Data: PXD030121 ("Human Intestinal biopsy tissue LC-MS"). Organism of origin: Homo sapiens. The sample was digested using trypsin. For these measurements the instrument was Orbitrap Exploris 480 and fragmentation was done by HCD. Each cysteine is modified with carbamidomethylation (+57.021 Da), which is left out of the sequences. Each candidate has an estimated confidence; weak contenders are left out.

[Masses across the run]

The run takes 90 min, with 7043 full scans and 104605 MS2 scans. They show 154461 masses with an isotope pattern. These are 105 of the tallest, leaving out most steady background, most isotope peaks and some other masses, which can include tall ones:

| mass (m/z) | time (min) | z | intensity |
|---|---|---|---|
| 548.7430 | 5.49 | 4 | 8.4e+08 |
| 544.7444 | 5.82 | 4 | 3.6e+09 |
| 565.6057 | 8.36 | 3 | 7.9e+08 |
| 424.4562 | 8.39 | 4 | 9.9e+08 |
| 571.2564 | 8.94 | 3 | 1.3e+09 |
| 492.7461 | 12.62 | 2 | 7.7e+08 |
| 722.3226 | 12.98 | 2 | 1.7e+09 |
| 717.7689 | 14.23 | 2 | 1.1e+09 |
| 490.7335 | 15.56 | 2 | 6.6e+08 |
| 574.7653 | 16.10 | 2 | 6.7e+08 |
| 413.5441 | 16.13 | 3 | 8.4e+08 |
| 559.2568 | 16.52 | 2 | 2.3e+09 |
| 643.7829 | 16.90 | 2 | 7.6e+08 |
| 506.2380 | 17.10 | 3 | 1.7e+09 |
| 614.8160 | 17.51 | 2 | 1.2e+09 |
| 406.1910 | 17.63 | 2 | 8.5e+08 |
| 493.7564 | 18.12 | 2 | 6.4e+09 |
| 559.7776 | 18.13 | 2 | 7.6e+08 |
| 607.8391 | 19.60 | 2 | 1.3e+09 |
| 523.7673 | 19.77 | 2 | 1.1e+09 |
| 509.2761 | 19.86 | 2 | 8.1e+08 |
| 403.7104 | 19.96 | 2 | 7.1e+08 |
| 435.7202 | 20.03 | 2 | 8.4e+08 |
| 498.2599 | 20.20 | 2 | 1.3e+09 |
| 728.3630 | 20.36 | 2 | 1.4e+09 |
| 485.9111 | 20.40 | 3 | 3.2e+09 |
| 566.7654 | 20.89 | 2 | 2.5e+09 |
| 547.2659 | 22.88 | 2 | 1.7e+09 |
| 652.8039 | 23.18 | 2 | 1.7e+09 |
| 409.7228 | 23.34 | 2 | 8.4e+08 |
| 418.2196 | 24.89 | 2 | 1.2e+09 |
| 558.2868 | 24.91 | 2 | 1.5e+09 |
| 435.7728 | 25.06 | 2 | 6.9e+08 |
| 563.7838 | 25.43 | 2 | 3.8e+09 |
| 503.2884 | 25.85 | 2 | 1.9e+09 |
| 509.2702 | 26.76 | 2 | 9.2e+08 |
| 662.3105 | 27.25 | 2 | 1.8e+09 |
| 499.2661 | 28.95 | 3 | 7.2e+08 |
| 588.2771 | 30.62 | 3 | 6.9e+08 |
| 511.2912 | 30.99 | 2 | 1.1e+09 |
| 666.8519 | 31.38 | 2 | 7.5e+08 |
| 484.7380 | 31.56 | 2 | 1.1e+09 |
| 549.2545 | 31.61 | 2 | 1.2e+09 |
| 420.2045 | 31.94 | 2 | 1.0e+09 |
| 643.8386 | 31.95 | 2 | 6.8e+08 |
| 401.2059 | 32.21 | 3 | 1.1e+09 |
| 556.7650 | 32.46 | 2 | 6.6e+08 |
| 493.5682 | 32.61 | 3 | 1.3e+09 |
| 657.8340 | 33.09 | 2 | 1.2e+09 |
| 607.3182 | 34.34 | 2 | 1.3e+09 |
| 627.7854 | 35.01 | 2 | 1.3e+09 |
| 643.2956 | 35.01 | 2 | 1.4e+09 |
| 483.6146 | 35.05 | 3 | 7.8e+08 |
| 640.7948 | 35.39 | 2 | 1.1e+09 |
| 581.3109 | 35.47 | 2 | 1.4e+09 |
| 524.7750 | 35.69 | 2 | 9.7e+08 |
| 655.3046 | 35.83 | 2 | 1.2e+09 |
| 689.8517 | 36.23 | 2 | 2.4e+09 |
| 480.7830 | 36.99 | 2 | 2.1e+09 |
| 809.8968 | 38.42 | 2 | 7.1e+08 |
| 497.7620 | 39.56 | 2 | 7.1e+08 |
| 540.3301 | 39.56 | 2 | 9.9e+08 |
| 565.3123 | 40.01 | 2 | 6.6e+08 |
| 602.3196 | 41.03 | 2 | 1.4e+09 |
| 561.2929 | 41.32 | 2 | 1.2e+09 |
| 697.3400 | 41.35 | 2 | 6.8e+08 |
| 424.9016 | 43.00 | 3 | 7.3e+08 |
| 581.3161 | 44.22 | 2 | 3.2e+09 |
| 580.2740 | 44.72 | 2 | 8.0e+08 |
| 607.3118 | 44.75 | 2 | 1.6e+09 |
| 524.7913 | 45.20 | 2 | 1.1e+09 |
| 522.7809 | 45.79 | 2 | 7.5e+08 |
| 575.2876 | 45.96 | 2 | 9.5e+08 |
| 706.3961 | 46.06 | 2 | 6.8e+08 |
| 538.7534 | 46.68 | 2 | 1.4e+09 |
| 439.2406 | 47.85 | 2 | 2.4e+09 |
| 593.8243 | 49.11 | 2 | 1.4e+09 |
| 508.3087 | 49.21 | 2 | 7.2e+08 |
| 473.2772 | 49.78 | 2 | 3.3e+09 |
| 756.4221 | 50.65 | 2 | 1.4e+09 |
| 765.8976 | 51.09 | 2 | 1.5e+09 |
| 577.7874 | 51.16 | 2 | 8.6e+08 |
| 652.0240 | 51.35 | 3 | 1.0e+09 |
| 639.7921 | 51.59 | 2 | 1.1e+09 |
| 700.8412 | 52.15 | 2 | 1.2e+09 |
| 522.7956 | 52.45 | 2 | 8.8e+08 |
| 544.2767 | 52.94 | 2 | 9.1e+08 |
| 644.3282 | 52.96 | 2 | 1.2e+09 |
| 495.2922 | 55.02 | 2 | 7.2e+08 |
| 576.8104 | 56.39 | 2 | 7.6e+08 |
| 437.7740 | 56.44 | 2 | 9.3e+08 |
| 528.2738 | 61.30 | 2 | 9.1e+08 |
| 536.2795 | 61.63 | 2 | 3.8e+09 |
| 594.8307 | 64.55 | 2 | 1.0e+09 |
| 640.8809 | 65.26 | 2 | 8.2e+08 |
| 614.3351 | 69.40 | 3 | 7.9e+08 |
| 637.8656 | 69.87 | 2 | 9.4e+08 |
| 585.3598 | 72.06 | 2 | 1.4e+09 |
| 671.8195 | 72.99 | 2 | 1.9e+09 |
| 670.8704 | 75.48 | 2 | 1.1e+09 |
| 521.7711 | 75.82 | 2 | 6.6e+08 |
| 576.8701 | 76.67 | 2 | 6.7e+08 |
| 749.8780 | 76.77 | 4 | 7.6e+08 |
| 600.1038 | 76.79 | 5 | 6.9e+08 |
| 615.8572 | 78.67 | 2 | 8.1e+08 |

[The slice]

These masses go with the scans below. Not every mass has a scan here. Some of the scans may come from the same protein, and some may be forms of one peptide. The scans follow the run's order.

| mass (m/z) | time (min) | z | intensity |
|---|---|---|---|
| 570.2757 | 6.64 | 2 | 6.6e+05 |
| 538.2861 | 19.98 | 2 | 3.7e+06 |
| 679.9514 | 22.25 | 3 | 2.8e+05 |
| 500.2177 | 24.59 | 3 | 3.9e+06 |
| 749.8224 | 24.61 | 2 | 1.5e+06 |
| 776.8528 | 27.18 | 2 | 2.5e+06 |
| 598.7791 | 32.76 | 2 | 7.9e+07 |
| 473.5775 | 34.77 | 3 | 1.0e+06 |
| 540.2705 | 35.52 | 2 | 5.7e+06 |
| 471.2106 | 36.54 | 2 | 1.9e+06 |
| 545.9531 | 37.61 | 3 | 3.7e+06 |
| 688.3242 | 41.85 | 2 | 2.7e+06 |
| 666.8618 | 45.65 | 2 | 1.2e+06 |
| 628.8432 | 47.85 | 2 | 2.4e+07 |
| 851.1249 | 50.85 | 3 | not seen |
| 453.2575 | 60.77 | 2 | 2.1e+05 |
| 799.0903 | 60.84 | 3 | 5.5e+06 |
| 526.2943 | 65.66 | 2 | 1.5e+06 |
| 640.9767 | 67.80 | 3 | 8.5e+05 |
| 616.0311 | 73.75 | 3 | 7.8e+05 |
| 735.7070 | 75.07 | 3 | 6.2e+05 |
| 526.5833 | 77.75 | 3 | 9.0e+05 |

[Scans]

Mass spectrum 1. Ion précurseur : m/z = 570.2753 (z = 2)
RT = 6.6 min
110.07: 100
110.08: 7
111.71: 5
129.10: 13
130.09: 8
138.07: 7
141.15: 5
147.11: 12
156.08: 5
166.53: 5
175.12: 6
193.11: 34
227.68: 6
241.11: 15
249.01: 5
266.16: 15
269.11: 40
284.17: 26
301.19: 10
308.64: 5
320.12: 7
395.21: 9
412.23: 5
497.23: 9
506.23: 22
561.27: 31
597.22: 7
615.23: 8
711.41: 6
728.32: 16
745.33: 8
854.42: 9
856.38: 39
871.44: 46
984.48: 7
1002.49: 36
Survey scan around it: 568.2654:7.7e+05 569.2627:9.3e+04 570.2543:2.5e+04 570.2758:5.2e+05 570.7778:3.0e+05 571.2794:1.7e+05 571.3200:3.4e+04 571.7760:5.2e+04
Peptide call: HMCSVLQHK (confident, 99%)
From: Leucine-rich repeat flightless-interacting protein 2 (LRRFIP2, Q9Y608)
What each peak is: [(110.07, "H immonium"), (129.10, "y(1)-H2O"), (130.09, "y(1)-NH3"), (147.11, "y(1)"), (241.11, "a(2)"), (266.16, "y(2)-H2O"), (269.11, "b(2)"), (284.17, "y(2)"), (395.21, "y(3)-NH3"), (412.23, "y(3)"), (497.23, "b(8)^2+"), (561.27, "parent-H2O^2+"), (597.22, "b(5)-H2O"), (615.23, "b(5)"), (711.41, "y(6)"), (728.32, "b(6)"), (854.42, "y(7)-NH3"), (856.38, "b(7)"), (871.44, "y(7)"), (984.48, "y(8)-H2O"), (1002.49, "y(8)")]

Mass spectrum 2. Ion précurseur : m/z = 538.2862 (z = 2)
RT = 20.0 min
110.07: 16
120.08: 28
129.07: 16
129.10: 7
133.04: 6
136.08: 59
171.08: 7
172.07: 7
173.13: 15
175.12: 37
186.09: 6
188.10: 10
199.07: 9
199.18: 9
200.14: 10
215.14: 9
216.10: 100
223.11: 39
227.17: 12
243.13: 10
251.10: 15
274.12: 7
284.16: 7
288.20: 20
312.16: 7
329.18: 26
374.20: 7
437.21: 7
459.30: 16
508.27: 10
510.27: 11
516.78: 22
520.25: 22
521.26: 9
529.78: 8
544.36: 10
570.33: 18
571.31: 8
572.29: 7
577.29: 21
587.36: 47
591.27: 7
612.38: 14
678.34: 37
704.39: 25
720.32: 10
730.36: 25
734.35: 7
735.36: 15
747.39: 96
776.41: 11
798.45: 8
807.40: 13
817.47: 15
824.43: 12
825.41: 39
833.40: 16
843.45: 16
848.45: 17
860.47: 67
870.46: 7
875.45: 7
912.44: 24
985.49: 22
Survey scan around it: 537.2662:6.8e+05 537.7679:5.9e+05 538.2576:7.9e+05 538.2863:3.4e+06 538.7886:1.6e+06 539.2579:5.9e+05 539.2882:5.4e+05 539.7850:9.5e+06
Peptide call: TNLCQK(+43.01)IR (probable, 90%)
From: Alcohol dehydrogenase class-3 (ADH5, P11766)
What each peak is: [(133.04, "C(cam) immonium"), (175.12, "y(1)"), (188.10, "a(2)"), (199.07, "b(2)-NH3"), (216.10, "b(2)"), (274.12, "int(LC)"), (288.20, "y(2)"), (312.16, "b(3)-NH3"), (329.18, "b(3)"), (374.20, "y(5)^2+"), (459.30, "y(3)"), (529.78, "parent-NH3^2+"), (570.33, "y(4)-NH3"), (587.36, "y(4)"), (730.36, "y(5)-NH3"), (747.39, "y(5)"), (843.45, "y(6)-NH3"), (860.47, "y(6)")]

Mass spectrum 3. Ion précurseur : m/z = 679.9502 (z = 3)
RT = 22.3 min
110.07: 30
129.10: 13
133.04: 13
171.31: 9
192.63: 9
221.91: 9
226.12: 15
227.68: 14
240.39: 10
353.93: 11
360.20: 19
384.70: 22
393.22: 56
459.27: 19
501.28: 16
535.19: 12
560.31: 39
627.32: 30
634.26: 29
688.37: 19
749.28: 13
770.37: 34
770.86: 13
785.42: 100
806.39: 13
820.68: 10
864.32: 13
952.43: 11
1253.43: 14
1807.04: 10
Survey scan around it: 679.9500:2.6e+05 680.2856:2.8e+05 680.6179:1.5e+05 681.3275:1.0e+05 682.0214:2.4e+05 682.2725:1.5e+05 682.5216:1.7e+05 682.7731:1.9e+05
Peptide call: NPCYVDDNCDPQTVANR (confident, 98%)
From: Aldehyde dehydrogenase family 3 member B1 (ALDH3B1, P43353) (or a close relative)
What each peak is: [(133.04, "C(cam) immonium"), (226.12, "int(PQ)"), (360.20, "y(3)"), (384.70, "y(7)-NH3^2+"), (393.22, "y(7)^2+"), (459.27, "y(4)"), (535.19, "b(4)"), (560.31, "y(5)"), (634.26, "b(5)"), (688.37, "y(6)"), (785.42, "y(7)"), (864.32, "b(7)"), (1253.43, "b(10)")]

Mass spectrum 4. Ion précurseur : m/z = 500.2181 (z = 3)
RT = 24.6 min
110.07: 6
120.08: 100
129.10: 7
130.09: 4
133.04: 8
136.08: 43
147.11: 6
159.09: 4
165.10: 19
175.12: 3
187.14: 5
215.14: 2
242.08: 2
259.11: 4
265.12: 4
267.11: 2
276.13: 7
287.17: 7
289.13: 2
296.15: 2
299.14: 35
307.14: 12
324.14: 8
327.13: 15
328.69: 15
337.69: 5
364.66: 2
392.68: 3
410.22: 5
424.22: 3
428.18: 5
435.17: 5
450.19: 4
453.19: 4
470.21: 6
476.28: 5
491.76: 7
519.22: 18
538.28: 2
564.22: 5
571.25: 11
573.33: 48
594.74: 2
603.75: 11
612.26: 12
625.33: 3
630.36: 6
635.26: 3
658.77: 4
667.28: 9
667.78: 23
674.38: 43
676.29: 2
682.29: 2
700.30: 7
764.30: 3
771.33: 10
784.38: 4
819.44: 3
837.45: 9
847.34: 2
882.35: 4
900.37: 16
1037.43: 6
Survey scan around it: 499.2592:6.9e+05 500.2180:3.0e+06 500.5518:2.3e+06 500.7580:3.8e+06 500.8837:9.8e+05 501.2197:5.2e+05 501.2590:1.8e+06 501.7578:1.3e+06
Peptide call: FQWHEAETYCK (confident, 99%)
From: Macrophage mannose receptor 1 (MRC1, P22897)
What each peak is: [(110.07, "H immonium"), (120.08, "F immonium"), (129.10, "y(1)-H2O"), (130.09, "y(1)-NH3"), (133.04, "C(cam) immonium"), (136.08, "Y immonium"), (147.11, "y(1)"), (159.09, "W immonium"), (259.11, "b(2)-NH3"), (265.12, "int(TY)"), (267.11, "int(HE)"), (276.13, "b(2)"), (289.13, "y(2)-H2O"), (296.15, "int(WH-CO)"), (307.14, "y(2)"), (324.14, "int(WH)"), (364.66, "b(5)^2+"), (435.17, "int(WHE-H2O)"), (453.19, "int(WHE)"), (470.21, "y(3)"), (519.22, "y(8)^2+"), (571.25, "y(4)"), (603.75, "y(9)-NH3^2+"), (612.26, "y(9)^2+"), (667.28, "y(10)-H2O^2+"), (676.29, "y(10)^2+"), (682.29, "y(5)-H2O"), (700.30, "y(5)"), (771.33, "y(6)"), (900.37, "y(7)"), (1037.43, "y(8)")]
Likely also present: YYTPTISR, 2+, precursor 500.76. Ions: y(1) 175.12, b(2) 327.13, b(3) 428.18, y(4) 476.28, y(5) 573.33, y(6) 674.38, y(7) 837.45

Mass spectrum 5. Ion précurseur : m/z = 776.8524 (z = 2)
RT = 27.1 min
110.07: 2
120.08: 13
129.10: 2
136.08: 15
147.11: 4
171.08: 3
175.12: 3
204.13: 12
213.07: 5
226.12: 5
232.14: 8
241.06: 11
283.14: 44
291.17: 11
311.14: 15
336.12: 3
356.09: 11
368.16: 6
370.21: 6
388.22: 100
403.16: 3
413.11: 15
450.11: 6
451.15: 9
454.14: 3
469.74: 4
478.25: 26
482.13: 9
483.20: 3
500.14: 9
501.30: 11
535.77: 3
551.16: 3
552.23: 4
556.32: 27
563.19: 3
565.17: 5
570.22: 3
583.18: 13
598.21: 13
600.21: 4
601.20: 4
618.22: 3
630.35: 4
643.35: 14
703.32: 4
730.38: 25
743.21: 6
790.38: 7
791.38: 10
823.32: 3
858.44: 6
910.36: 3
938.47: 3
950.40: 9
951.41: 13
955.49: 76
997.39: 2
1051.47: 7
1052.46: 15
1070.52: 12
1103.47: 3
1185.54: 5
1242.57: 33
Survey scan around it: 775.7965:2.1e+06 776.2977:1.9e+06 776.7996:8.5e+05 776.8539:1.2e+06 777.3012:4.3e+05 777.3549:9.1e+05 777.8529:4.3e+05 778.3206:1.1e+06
Peptide call: FYGDDPQSSPNLGR (confident, 99%)
From: Aldehyde dehydrogenase family 3 member B1 (ALDH3B1, P43353)
What each peak is: [(120.08, "F immonium"), (136.08, "Y immonium"), (175.12, "y(1)"), (226.12, "int(PQ)"), (232.14, "y(2)"), (283.14, "a(2)"), (311.14, "b(2)"), (336.12, "int(YGD)"), (368.16, "b(3)"), (451.15, "int(YGDD)"), (469.74, "y(9)-NH3^2+"), (478.25, "y(9)^2+"), (556.32, "y(5)"), (598.21, "b(5)"), (643.35, "y(6)"), (703.32, "y(13)^2+"), (730.38, "y(7)"), (823.32, "b(7)"), (858.44, "y(8)"), (910.36, "b(8)"), (938.47, "y(9)-NH3"), (955.49, "y(9)"), (997.39, "b(9)"), (1070.52, "y(10)"), (1185.54, "y(11)"), (1242.57, "y(12)")]

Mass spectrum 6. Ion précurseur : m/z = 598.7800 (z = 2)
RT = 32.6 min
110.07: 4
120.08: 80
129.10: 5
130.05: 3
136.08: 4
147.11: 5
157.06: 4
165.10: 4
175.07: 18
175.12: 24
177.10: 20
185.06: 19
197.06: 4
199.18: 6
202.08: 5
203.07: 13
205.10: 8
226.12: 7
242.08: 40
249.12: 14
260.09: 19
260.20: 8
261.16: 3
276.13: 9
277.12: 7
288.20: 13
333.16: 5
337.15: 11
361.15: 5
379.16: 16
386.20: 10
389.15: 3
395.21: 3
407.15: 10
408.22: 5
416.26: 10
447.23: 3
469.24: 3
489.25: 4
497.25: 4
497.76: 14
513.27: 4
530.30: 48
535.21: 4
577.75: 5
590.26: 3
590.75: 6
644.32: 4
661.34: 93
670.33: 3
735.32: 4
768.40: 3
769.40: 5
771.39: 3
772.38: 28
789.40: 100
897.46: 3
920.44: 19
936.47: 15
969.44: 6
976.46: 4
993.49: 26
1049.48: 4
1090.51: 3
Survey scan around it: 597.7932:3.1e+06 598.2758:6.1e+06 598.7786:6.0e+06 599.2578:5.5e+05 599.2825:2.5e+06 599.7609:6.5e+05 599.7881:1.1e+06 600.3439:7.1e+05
Peptide call: DSGFQMNQLR at M+1 (probable, 90%); alternatively FEGSESLWNK (unlikely, 5%)
From: Serotransferrin (TF, P02787)
What each peak is (first sequence): [(120.08, "F immonium"), (175.07, "a(2)"), (175.12, "y(1)"), (177.10, "int(GF-CO)"), (185.06, "b(2)-H2O"), (203.07, "b(2)"), (205.10, "int(GF)"), (242.08, "b(3)-H2O"), (260.09, "b(3)"), (276.13, "int(FQ)"), (288.20, "y(2)"), (333.16, "int(GFQ)"), (379.16, "a(4)"), (389.15, "b(4)-H2O"), (395.21, "y(6)^2+"), (407.15, "b(4)"), (416.26, "y(3)"), (513.27, "y(4)-NH3"), (530.30, "y(4)"), (535.21, "b(5)"), (644.32, "y(5)-NH3"), (661.34, "y(5)"), (772.38, "y(6)-NH3"), (789.40, "y(6)"), (936.47, "y(7)"), (976.46, "y(8)-NH3"), (993.49, "y(8)")]

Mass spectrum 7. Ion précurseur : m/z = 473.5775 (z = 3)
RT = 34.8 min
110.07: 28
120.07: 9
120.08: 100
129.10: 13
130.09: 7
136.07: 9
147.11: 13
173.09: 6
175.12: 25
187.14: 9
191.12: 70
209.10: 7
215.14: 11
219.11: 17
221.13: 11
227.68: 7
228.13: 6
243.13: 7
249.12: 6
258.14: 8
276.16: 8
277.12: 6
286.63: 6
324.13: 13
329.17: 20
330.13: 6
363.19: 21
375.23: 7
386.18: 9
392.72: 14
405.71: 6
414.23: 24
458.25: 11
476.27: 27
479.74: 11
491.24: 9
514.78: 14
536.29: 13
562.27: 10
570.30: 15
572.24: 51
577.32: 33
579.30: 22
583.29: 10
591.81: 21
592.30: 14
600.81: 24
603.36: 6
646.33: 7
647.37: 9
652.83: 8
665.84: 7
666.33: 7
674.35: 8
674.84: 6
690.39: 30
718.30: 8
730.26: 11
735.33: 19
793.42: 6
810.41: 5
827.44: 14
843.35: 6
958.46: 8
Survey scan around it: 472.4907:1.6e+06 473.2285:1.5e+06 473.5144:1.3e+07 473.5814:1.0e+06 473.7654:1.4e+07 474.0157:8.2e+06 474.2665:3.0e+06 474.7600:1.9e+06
Peptide call: AFELMHSGK(+43.01)SIR (probable, 85%)
From: Alcohol dehydrogenase class-3 (ADH5, P11766)
What each peak is: [(110.07, "H immonium"), (120.08, "F immonium"), (175.12, "y(1)"), (191.12, "a(2)"), (215.14, "int(EL-CO)"), (219.11, "b(2)"), (243.13, "int(EL)"), (249.12, "int(FE-CO)"), (277.12, "int(FE)"), (375.23, "y(3)"), (405.71, "y(7)-NH3^2+"), (414.23, "y(7)^2+"), (479.74, "y(8)^2+"), (536.29, "y(9)^2+"), (591.81, "y(10)-H2O^2+"), (592.30, "y(10)-NH3^2+"), (600.81, "y(10)^2+"), (603.36, "y(5)"), (665.84, "y(11)-NH3^2+"), (666.33, "y(11)-NH3^2+ isotope"), (674.35, "y(11)^2+"), (690.39, "y(6)"), (810.41, "y(7)-NH3"), (827.44, "y(7)"), (958.46, "y(8)")]

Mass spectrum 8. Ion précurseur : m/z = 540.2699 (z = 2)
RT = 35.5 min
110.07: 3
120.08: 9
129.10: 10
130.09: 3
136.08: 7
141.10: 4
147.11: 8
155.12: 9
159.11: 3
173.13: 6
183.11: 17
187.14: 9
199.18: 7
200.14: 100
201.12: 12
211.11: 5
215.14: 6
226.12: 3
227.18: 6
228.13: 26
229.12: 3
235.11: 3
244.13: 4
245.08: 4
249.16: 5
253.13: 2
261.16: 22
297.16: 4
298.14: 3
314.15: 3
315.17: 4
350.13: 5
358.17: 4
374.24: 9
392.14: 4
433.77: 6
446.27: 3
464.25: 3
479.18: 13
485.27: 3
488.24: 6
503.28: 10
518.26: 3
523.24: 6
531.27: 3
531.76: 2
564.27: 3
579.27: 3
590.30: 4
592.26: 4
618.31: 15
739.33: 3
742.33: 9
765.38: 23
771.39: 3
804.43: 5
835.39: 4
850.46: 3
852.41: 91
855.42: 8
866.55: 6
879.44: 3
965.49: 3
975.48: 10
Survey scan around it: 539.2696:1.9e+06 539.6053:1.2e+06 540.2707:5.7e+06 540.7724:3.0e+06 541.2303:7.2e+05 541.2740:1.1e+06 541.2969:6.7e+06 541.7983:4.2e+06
Peptide call: NLSFDEINK (confident, 99%)
From: Alcohol dehydrogenase class-3 (ADH5, P11766)
What each peak is: [(120.08, "F immonium"), (129.10, "y(1)-H2O"), (130.09, "y(1)-NH3"), (147.11, "y(1)"), (173.13, "int(LS-CO)"), (183.11, "int(LS-H2O)"), (200.14, "a(2)"), (201.12, "int(LS)"), (211.11, "b(2)-NH3"), (228.13, "b(2)"), (235.11, "int(SF)"), (244.13, "y(2)-NH3"), (245.08, "int(DE)"), (261.16, "y(2)"), (297.16, "b(3)-H2O"), (298.14, "b(3)-NH3"), (315.17, "b(3)"), (350.13, "int(SFD)"), (374.24, "y(3)"), (392.14, "int(FDE)"), (479.18, "int(SFDE)"), (485.27, "y(4)-H2O"), (503.28, "y(4)"), (531.27, "parent-H2O^2+"), (618.31, "y(5)"), (765.38, "y(6)"), (835.39, "y(7)-NH3"), (852.41, "y(7)"), (965.49, "y(8)")]

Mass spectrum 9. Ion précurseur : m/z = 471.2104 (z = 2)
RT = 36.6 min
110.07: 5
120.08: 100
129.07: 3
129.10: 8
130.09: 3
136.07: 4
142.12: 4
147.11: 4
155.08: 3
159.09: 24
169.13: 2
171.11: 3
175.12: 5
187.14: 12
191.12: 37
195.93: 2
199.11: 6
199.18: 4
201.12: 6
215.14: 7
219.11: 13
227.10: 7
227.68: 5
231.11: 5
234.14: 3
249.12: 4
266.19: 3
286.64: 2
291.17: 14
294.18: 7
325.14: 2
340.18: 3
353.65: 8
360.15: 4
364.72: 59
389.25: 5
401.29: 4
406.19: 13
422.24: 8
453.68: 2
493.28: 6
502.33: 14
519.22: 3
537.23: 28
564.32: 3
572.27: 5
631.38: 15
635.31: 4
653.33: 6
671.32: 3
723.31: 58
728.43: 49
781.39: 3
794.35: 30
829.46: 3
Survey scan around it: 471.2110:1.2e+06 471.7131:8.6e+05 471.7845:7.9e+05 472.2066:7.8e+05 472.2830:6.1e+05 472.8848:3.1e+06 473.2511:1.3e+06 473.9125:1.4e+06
Peptide call: FAWMDGSK (confident, 99%)
From: Macrophage mannose receptor 1 (MRC1, P22897)
What each peak is: [(120.08, "F immonium"), (129.10, "y(1)-H2O"), (130.09, "y(1)-NH3"), (147.11, "y(1)"), (159.09, "W immonium"), (191.12, "a(2)"), (219.11, "b(2)"), (234.14, "y(2)"), (291.17, "y(3)"), (353.65, "y(6)-NH3^2+"), (406.19, "y(4)"), (519.22, "y(5)-H2O"), (537.23, "y(5)"), (723.31, "y(6)"), (794.35, "y(7)")]
Likely also present: ITPELLTR, 2+, precursor 471.78. Ions: y(1) 175.12, b(2) 215.14, y(3) 389.25, y(4) 502.33, y(5) 631.38, y(6) 728.43

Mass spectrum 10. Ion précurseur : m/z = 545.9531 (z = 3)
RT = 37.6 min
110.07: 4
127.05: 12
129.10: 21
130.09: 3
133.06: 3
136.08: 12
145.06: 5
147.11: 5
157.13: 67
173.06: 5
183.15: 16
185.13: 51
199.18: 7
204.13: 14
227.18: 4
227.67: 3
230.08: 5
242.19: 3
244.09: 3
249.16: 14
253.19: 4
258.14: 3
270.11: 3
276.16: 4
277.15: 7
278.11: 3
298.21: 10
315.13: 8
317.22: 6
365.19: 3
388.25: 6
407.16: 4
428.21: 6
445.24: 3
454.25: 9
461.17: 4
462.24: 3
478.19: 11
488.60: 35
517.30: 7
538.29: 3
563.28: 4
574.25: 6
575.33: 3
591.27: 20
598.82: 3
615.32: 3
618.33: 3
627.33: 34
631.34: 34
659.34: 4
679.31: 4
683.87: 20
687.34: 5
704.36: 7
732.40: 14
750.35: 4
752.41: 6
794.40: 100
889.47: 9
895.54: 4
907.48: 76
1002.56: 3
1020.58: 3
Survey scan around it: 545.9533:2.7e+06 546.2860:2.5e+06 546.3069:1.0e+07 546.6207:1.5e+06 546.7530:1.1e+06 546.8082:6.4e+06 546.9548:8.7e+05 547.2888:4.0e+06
Peptide call: GDPIGGHIHSYLLEK (confident, 99%)
From: Unconventional myosin-Ig (MYO1G, B0I1T2)
What each peak is: [(110.07, "H immonium"), (129.10, "y(1)-H2O"), (130.09, "y(1)-NH3"), (136.08, "Y immonium"), (145.06, "a(2)"), (147.11, "y(1)"), (173.06, "b(2)"), (258.14, "y(2)-H2O"), (270.11, "b(3)"), (276.16, "y(2)"), (445.24, "y(7)^2+"), (488.60, "y(13)^3+"), (598.82, "y(10)^2+"), (618.33, "y(11)-H2O^2+"), (627.33, "y(11)^2+"), (683.87, "y(12)^2+"), (732.40, "y(13)^2+"), (752.41, "y(6)"), (889.47, "y(7)"), (1002.56, "y(8)")]

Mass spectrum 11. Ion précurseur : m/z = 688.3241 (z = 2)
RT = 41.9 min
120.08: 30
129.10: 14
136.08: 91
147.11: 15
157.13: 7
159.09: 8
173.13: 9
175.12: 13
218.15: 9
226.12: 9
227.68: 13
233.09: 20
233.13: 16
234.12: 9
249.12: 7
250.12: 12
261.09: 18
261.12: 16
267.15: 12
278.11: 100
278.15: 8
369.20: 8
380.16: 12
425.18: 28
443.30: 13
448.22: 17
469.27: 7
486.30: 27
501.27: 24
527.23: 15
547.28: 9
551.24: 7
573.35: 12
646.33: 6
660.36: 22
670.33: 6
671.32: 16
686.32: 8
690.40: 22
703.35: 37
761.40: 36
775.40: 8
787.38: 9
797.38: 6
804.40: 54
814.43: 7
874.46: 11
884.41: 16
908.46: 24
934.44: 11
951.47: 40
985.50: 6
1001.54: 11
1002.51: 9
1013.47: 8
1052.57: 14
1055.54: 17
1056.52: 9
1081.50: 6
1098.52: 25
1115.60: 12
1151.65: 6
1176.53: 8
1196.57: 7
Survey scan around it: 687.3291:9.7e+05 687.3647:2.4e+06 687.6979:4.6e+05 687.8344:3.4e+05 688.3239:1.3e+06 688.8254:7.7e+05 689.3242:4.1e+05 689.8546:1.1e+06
Peptide call: YNFFTGCPK(+43.01)AK (probable, 90%)
From: T-complex protein 1 subunit eta (CCT7, Q99832)
What each peak is: [(120.08, "F immonium"), (129.10, "y(1)-H2O"), (136.08, "Y immonium"), (147.11, "y(1)"), (218.15, "y(2)"), (249.12, "int(FT)"), (250.12, "a(2)"), (261.09, "b(2)-NH3"), (278.11, "b(2)"), (425.18, "b(3)"), (469.27, "y(4)-NH3"), (486.30, "y(4)"), (646.33, "y(5)"), (686.32, "y(6)-NH3"), (703.35, "y(6)"), (787.38, "y(7)-NH3"), (804.40, "y(7)"), (934.44, "y(8)-NH3"), (951.47, "y(8)"), (1081.50, "y(9)-NH3")]

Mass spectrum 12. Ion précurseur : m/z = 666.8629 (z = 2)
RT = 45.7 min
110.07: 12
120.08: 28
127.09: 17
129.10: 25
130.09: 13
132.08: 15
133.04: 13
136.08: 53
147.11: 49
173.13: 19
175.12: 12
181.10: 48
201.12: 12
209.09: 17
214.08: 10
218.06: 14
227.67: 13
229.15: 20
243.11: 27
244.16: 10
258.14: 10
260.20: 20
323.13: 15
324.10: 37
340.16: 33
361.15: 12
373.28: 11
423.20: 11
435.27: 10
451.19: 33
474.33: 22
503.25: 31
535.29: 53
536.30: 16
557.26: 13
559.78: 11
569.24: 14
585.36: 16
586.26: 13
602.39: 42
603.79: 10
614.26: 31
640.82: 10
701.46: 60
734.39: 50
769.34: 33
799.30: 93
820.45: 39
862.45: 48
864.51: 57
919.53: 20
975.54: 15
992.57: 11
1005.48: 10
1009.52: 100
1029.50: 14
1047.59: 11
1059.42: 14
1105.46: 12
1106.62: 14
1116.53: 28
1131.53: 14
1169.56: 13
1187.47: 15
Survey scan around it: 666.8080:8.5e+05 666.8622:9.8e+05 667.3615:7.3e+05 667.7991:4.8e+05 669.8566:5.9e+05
Peptide call: EPNQYVQTILK (confident, 99%)
From: Ral GTPase-activating protein subunit beta (RALGAPB, Q86X10)
What each peak is: [(129.10, "y(1)-H2O"), (130.09, "y(1)-NH3"), (136.08, "Y immonium"), (147.11, "y(1)"), (209.09, "b(2)-H2O"), (260.20, "y(2)"), (323.13, "b(3)-H2O"), (340.16, "int(PNQ)"), (373.28, "y(3)"), (451.19, "b(4)-H2O"), (474.33, "y(4)"), (585.36, "y(5)-NH3"), (602.39, "y(5)"), (614.26, "b(5)-H2O"), (701.46, "y(6)"), (864.51, "y(7)"), (975.54, "y(8)-NH3"), (992.57, "y(8)"), (1106.62, "y(9)"), (1169.56, "b(10)-NH3")]

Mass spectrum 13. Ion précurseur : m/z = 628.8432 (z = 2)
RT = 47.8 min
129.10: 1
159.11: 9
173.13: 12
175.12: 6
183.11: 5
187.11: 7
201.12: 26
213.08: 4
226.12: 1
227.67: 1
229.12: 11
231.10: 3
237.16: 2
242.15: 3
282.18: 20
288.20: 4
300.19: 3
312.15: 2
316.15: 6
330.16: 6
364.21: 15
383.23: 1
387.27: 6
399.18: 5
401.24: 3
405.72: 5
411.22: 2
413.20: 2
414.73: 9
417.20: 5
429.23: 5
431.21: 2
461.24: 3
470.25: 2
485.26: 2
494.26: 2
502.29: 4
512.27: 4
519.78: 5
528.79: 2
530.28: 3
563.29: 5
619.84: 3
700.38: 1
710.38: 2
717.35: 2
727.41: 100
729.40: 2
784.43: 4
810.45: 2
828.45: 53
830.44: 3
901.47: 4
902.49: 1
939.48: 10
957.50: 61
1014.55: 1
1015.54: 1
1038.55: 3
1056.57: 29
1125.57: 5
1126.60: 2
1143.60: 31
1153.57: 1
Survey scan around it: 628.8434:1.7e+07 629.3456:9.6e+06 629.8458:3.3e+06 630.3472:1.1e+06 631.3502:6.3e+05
Peptide call: ISVETPQDVLR (confident, 99%)
From: Cell surface A33 antigen (GPA33, Q99795)
What each peak is: [(159.11, "int(SV-CO)"), (173.13, "a(2)"), (175.12, "y(1)"), (183.11, "b(2)-H2O"), (187.11, "int(SV)"), (201.12, "b(2)"), (213.08, "int(ET-H2O)"), (226.12, "int(PQ)"), (229.12, "int(VE)"), (231.10, "int(ET)"), (282.18, "b(3)-H2O"), (288.20, "y(2)"), (300.19, "b(3)"), (312.15, "int(VET-H2O)"), (316.15, "int(SVE)"), (330.16, "int(VET)"), (364.21, "y(6)^2+"), (387.27, "y(3)"), (401.24, "a(4)"), (405.72, "y(7)-H2O^2+"), (411.22, "b(4)-H2O"), (414.73, "y(7)^2+"), (417.20, "int(SVET)"), (429.23, "b(4)"), (470.25, "y(8)-H2O^2+"), (485.26, "y(4)-NH3"), (502.29, "y(4)"), (512.27, "b(5)-H2O"), (519.78, "y(9)-H2O^2+"), (528.79, "y(9)^2+"), (530.28, "b(5)"), (563.29, "y(10)-H2O^2+"), (619.84, "parent-H2O^2+"), (710.38, "y(6)-NH3"), (727.41, "y(6)"), (810.45, "y(7)-H2O"), (828.45, "y(7)"), (939.48, "y(8)-H2O"), (957.50, "y(8)"), (1038.55, "y(9)-H2O"), (1056.57, "y(9)"), (1125.57, "y(10)-H2O"), (1143.60, "y(10)")]

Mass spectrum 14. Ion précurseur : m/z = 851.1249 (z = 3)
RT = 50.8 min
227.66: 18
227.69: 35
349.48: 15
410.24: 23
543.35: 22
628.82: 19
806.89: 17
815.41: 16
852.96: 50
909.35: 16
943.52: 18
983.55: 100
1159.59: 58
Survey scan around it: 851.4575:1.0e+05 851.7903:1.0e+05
Peptide call: RYNILNQEQPLAQPASGQPVSLK (possible, 60%)
From: Cell surface A33 antigen (GPA33, Q99795), if the peptide is right
What each peak is: [(410.24, "int(QPLA)"), (543.35, "y(5)"), (628.82, "b(10)^2+"), (983.55, "y(10)"), (1159.59, "b(9)")]

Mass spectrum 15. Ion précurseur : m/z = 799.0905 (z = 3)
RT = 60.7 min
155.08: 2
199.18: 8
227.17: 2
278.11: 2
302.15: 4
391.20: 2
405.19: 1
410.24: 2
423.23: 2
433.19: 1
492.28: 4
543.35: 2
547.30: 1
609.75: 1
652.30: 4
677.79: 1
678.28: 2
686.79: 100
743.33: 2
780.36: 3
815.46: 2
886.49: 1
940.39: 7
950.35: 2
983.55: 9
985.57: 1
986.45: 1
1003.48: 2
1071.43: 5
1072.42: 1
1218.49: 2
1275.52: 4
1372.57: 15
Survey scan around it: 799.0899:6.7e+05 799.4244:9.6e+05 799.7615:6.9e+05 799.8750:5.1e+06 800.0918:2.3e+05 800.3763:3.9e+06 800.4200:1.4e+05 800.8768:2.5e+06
Peptide call: YNILNQEQPLAQPASGQPVSLK (probable, 90%)
From: Cell surface A33 antigen (GPA33, Q99795)
What each peak is: [(278.11, "b(2)"), (391.20, "b(3)"), (492.28, "y(10)^2+"), (543.35, "y(5)"), (547.30, "y(11)-H2O^2+"), (815.46, "y(8)"), (886.49, "y(9)"), (983.55, "y(10)"), (986.45, "b(8)-NH3"), (1003.48, "b(8)")]
Likely also present: IIPGFMCQGGDFTR, 2+, precursor 799.87. Ions: b(2) 227.17, y(3) 423.23, y(6) 652.30, y(7) 780.36, y(8) 940.39, y(9) 1071.43, y(10) 1218.49, y(11) 1275.52, y(12) 1372.57

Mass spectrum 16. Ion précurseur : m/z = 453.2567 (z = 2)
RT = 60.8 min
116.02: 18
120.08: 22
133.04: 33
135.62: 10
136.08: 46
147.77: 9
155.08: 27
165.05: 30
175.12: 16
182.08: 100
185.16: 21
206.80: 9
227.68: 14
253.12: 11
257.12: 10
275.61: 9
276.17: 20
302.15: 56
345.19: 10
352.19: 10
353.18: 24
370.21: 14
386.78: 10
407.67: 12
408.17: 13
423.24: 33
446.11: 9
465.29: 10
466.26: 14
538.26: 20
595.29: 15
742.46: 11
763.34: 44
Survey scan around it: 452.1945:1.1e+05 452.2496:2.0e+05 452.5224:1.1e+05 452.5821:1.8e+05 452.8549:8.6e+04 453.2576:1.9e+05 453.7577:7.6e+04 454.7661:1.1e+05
Peptide call: QQLLIGAY (confident, 98%)
From: T-complex protein 1 subunit eta (CCT7, Q99832)
What each peak is: [(136.08, "Y immonium"), (182.08, "y(1)"), (253.12, "y(2)"), (257.12, "b(2)"), (352.19, "b(3)-H2O"), (353.18, "b(3)-NH3"), (370.21, "b(3)"), (465.29, "b(4)-H2O"), (466.26, "b(4)-NH3")]

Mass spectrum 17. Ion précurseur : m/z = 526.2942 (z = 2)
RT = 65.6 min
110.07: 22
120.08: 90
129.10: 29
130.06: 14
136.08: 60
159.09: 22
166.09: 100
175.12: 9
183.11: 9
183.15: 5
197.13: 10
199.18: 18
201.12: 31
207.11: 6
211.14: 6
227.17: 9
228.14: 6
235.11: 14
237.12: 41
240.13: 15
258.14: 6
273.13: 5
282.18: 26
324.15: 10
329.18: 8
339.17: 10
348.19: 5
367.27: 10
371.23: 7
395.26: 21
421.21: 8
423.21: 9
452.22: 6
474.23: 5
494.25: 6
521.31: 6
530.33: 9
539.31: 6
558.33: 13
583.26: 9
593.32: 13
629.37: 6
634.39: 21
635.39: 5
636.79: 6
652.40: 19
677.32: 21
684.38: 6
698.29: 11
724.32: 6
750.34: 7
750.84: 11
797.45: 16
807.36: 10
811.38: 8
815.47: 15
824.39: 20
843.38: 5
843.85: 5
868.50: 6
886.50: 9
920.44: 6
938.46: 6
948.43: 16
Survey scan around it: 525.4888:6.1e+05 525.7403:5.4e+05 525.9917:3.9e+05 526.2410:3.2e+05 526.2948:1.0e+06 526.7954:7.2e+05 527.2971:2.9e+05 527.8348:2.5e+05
Peptide call: EKPLALYAF (confident, 99%)
From: Aldehyde dehydrogenase family 3 member B1 (ALDH3B1, P43353) (or a close relative)
What each peak is: [(120.08, "F immonium"), (136.08, "Y immonium"), (166.09, "y(1)"), (183.15, "int(PL-CO)"), (207.11, "int(YA-CO)"), (211.14, "int(PL)"), (235.11, "int(YA)"), (237.12, "y(2)"), (240.13, "b(2)-H2O"), (258.14, "b(2)"), (282.18, "int(PLA)"), (348.19, "int(ALY)"), (395.26, "int(PLAL)"), (521.31, "b(5)-H2O"), (539.31, "b(5)"), (558.33, "int(PLALY)"), (634.39, "b(6)-H2O"), (652.40, "b(6)"), (797.45, "b(7)-H2O"), (815.47, "b(7)"), (868.50, "b(8)-H2O"), (886.50, "b(8)")]

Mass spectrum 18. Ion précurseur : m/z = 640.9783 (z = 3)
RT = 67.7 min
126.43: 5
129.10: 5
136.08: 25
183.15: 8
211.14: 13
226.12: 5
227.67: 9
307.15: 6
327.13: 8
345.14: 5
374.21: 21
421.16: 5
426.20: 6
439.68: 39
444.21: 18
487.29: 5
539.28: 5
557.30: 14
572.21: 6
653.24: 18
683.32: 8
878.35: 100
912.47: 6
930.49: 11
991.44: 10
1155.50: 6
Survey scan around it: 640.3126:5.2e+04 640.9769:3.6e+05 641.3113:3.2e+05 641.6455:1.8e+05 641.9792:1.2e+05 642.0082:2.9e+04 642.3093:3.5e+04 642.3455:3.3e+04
Peptide call: AGDTVIPLYIPQCGECK (probable, 90%)
From: Alcohol dehydrogenase class-3 (ADH5, P11766)
What each peak is: [(129.10, "y(1)-H2O"), (136.08, "Y immonium"), (183.15, "int(IP-CO)"), (211.14, "int(IP)"), (307.15, "y(2)"), (327.13, "b(4)-H2O"), (345.14, "b(4)"), (374.21, "int(PLY)"), (426.20, "b(5)-H2O"), (439.68, "y(7)^2+"), (444.21, "b(5)"), (487.29, "int(IPLY)"), (539.28, "b(6)-H2O"), (557.30, "b(6)"), (653.24, "y(5)"), (878.35, "y(7)"), (930.49, "b(9)"), (991.44, "y(8)")]

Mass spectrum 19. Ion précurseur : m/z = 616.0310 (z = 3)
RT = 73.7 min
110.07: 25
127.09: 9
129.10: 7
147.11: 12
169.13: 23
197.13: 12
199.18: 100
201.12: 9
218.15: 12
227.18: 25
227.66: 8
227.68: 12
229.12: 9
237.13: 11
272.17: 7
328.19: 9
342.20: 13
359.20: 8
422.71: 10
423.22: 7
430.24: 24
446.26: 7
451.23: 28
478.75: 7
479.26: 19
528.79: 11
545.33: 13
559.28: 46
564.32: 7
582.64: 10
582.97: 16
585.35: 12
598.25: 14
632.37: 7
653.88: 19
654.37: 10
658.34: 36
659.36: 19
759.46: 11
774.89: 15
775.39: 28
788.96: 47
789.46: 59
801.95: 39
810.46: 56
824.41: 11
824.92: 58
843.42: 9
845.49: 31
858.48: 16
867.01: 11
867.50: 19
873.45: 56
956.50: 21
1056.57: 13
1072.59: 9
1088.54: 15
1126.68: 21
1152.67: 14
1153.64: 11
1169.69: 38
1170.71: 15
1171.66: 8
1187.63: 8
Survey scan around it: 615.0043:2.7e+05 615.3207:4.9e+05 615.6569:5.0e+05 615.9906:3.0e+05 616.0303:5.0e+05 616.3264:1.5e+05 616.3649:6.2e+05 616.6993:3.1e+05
Peptide call: LLDVVHPAAK(+43.01)TLVDIAK (probable, 90%)
From: T-complex protein 1 subunit eta (CCT7, Q99832)
What each peak is: [(110.07, "H immonium"), (129.10, "y(1)-H2O"), (147.11, "y(1)"), (199.18, "a(2)"), (201.12, "y(2)-NH3"), (218.15, "y(2)"), (227.18, "b(2)"), (328.19, "int(LDV)"), (342.20, "b(3)"), (446.26, "y(4)"), (451.23, "int(DVVH)"), (545.33, "y(5)"), (585.35, "y(11)^2+"), (653.88, "y(12)^2+"), (759.46, "y(7)"), (801.95, "y(15)-NH3^2+"), (810.46, "y(15)^2+"), (845.49, "b(8)"), (858.48, "y(16)-NH3^2+"), (867.01, "y(16)^2+"), (867.50, "y(16)^2+ isotope"), (1152.67, "y(11)-NH3"), (1169.69, "y(11)"), (1171.66, "b(11)-NH3")]

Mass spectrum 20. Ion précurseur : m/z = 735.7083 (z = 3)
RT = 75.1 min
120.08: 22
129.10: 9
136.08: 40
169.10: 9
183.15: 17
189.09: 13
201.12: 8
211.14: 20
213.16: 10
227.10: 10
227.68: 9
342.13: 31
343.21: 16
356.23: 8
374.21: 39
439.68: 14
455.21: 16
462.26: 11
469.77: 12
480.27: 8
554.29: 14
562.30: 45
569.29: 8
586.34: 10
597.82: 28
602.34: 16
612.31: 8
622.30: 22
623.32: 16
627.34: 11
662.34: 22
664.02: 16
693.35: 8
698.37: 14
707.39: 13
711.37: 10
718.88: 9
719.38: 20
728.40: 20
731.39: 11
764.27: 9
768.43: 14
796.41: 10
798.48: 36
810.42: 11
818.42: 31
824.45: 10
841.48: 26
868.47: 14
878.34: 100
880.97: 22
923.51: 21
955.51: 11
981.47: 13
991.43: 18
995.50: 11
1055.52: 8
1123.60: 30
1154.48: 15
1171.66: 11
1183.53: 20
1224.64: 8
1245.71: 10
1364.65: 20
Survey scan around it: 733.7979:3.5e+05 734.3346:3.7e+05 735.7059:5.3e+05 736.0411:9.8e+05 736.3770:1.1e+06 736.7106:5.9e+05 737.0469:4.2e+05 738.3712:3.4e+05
Peptide call: LK(+43.01)AGDTVIPLYIPQCGECK (unlikely, 30%); alternatively (+43.01)-LKAGDTVIPLYIPQCGECK (unlikely, 10%)
From: Alcohol dehydrogenase class-3 (ADH5, P11766), if the peptide is right
What each peak is (first sequence): [(129.10, "y(1)-H2O"), (136.08, "Y immonium"), (356.23, "b(3)"), (374.21, "int(PLY)"), (439.68, "y(7)^2+"), (469.77, "b(9)^2+"), (612.31, "b(6)-NH3"), (711.37, "b(7)-NH3"), (728.40, "b(7)"), (764.27, "y(6)-NH3"), (768.43, "b(14)-NH3^2+"), (824.45, "b(8)-NH3"), (841.48, "b(8)"), (878.34, "y(7)"), (991.43, "y(8)"), (1154.48, "y(9)"), (1364.65, "y(11)")]

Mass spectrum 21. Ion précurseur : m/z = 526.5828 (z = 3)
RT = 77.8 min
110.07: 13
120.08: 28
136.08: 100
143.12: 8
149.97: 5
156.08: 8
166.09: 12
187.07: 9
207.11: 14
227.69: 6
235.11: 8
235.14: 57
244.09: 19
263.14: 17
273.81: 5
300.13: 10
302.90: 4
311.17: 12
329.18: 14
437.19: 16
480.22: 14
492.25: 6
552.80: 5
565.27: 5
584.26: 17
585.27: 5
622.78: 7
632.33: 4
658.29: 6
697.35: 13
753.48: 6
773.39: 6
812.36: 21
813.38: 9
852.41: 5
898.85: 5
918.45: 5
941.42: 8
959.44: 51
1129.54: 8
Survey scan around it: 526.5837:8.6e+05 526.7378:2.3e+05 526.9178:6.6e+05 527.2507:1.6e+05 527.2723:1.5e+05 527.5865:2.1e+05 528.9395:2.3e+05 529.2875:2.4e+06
Peptide call: VYADGIFDLFHSGH (confident, 99%)
From: Choline-phosphate cytidylyltransferase A (PCYT1A, P49585) (or a close relative)
What each peak is: [(110.07, "H immonium"), (120.08, "F immonium"), (136.08, "Y immonium"), (156.08, "y(1)"), (187.07, "int(AD)"), (235.14, "a(2)"), (244.09, "int(ADG)"), (263.14, "b(2)"), (300.13, "y(3)"), (437.19, "y(4)"), (480.22, "y(8)^2+"), (565.27, "y(10)^2+"), (584.26, "y(5)"), (622.78, "y(11)^2+"), (658.29, "y(12)^2+"), (697.35, "y(6)"), (812.36, "y(7)"), (941.42, "y(8)-H2O"), (959.44, "y(8)"), (1129.54, "y(10)")]

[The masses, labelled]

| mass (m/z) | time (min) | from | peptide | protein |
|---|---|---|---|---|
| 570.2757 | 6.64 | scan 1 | HMCSVLQHK | LRRFIP2 |
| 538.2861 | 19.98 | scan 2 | TNLCQK(+43.01)IR | ADH5 |
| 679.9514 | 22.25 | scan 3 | NPCYVDDNCDPQTVANR | ALDH3B1 (or a close relative) |
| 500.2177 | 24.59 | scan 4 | FQWHEAETYCK | MRC1 |
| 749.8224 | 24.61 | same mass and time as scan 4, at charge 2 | FQWHEAETYCK | MRC1 |
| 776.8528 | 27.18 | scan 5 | FYGDDPQSSPNLGR | ALDH3B1 |
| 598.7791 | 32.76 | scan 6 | DSGFQMNQLR at M+1 | TF |
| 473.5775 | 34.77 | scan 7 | AFELMHSGK(+43.01)SIR | ADH5 |
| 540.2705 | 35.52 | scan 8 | NLSFDEINK | ADH5 |
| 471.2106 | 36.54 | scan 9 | FAWMDGSK | MRC1 |
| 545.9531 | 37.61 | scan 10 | GDPIGGHIHSYLLEK | MYO1G |
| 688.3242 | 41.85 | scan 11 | YNFFTGCPK(+43.01)AK | CCT7 |
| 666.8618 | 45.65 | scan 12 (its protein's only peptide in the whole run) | EPNQYVQTILK | RALGAPB (rests on one peptide) |
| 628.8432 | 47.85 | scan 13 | ISVETPQDVLR | GPA33 |
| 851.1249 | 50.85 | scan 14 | RYNILNQEQPLAQPASGQPVSLK (uncertain) | GPA33, if the peptide is right |
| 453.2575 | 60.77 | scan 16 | QQLLIGAY | CCT7 |
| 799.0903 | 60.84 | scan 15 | YNILNQEQPLAQPASGQPVSLK | GPA33 |
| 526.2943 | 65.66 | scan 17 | EKPLALYAF | ALDH3B1 (or a close relative) |
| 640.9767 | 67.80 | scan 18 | AGDTVIPLYIPQCGECK | ADH5 |
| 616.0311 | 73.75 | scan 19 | LLDVVHPAAK(+43.01)TLVDIAK | CCT7 |
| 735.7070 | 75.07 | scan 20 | LK(+43.01)AGDTVIPLYIPQCGECK (only a guess) | ADH5, if the peptide is right |
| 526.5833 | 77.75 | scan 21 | VYADGIFDLFHSGH | PCYT1A (or a close relative) |

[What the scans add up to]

- Scans 2, 7, 8 and 18: 4 peptides of Alcohol dehydrogenase class-3 (ADH5, P11766). These scans cover residues 85-101, 108-115 and 349-369 of its 374 residues. Scan 20 may belong here too.
- Scans 3, 5 and 17: 3 peptides of Aldehyde dehydrogenase family 3 member B1 (ALDH3B1, P43353). These scans cover residues 215-231, 271-284 and 359-367 of its 468 residues. 2 of the peptides could also come from a close relative.
- Scans 4 and 9: 2 peptides of Macrophage mannose receptor 1 (MRC1, P22897). These scans cover residues 872-879 and 1114-1124 of its 1456 residues.
- Scans 11, 16 and 19: 3 peptides of T-complex protein 1 subunit eta (CCT7, Q99832). These scans cover residues 68-84, 358-368 and 431-438 of its 543 residues.
- Scans 13 and 15: 2 peptides of Cell surface A33 antigen (GPA33, Q99795). These scans cover residues 22-32 and 178-199 of its 319 residues. Scan 14 may belong here too.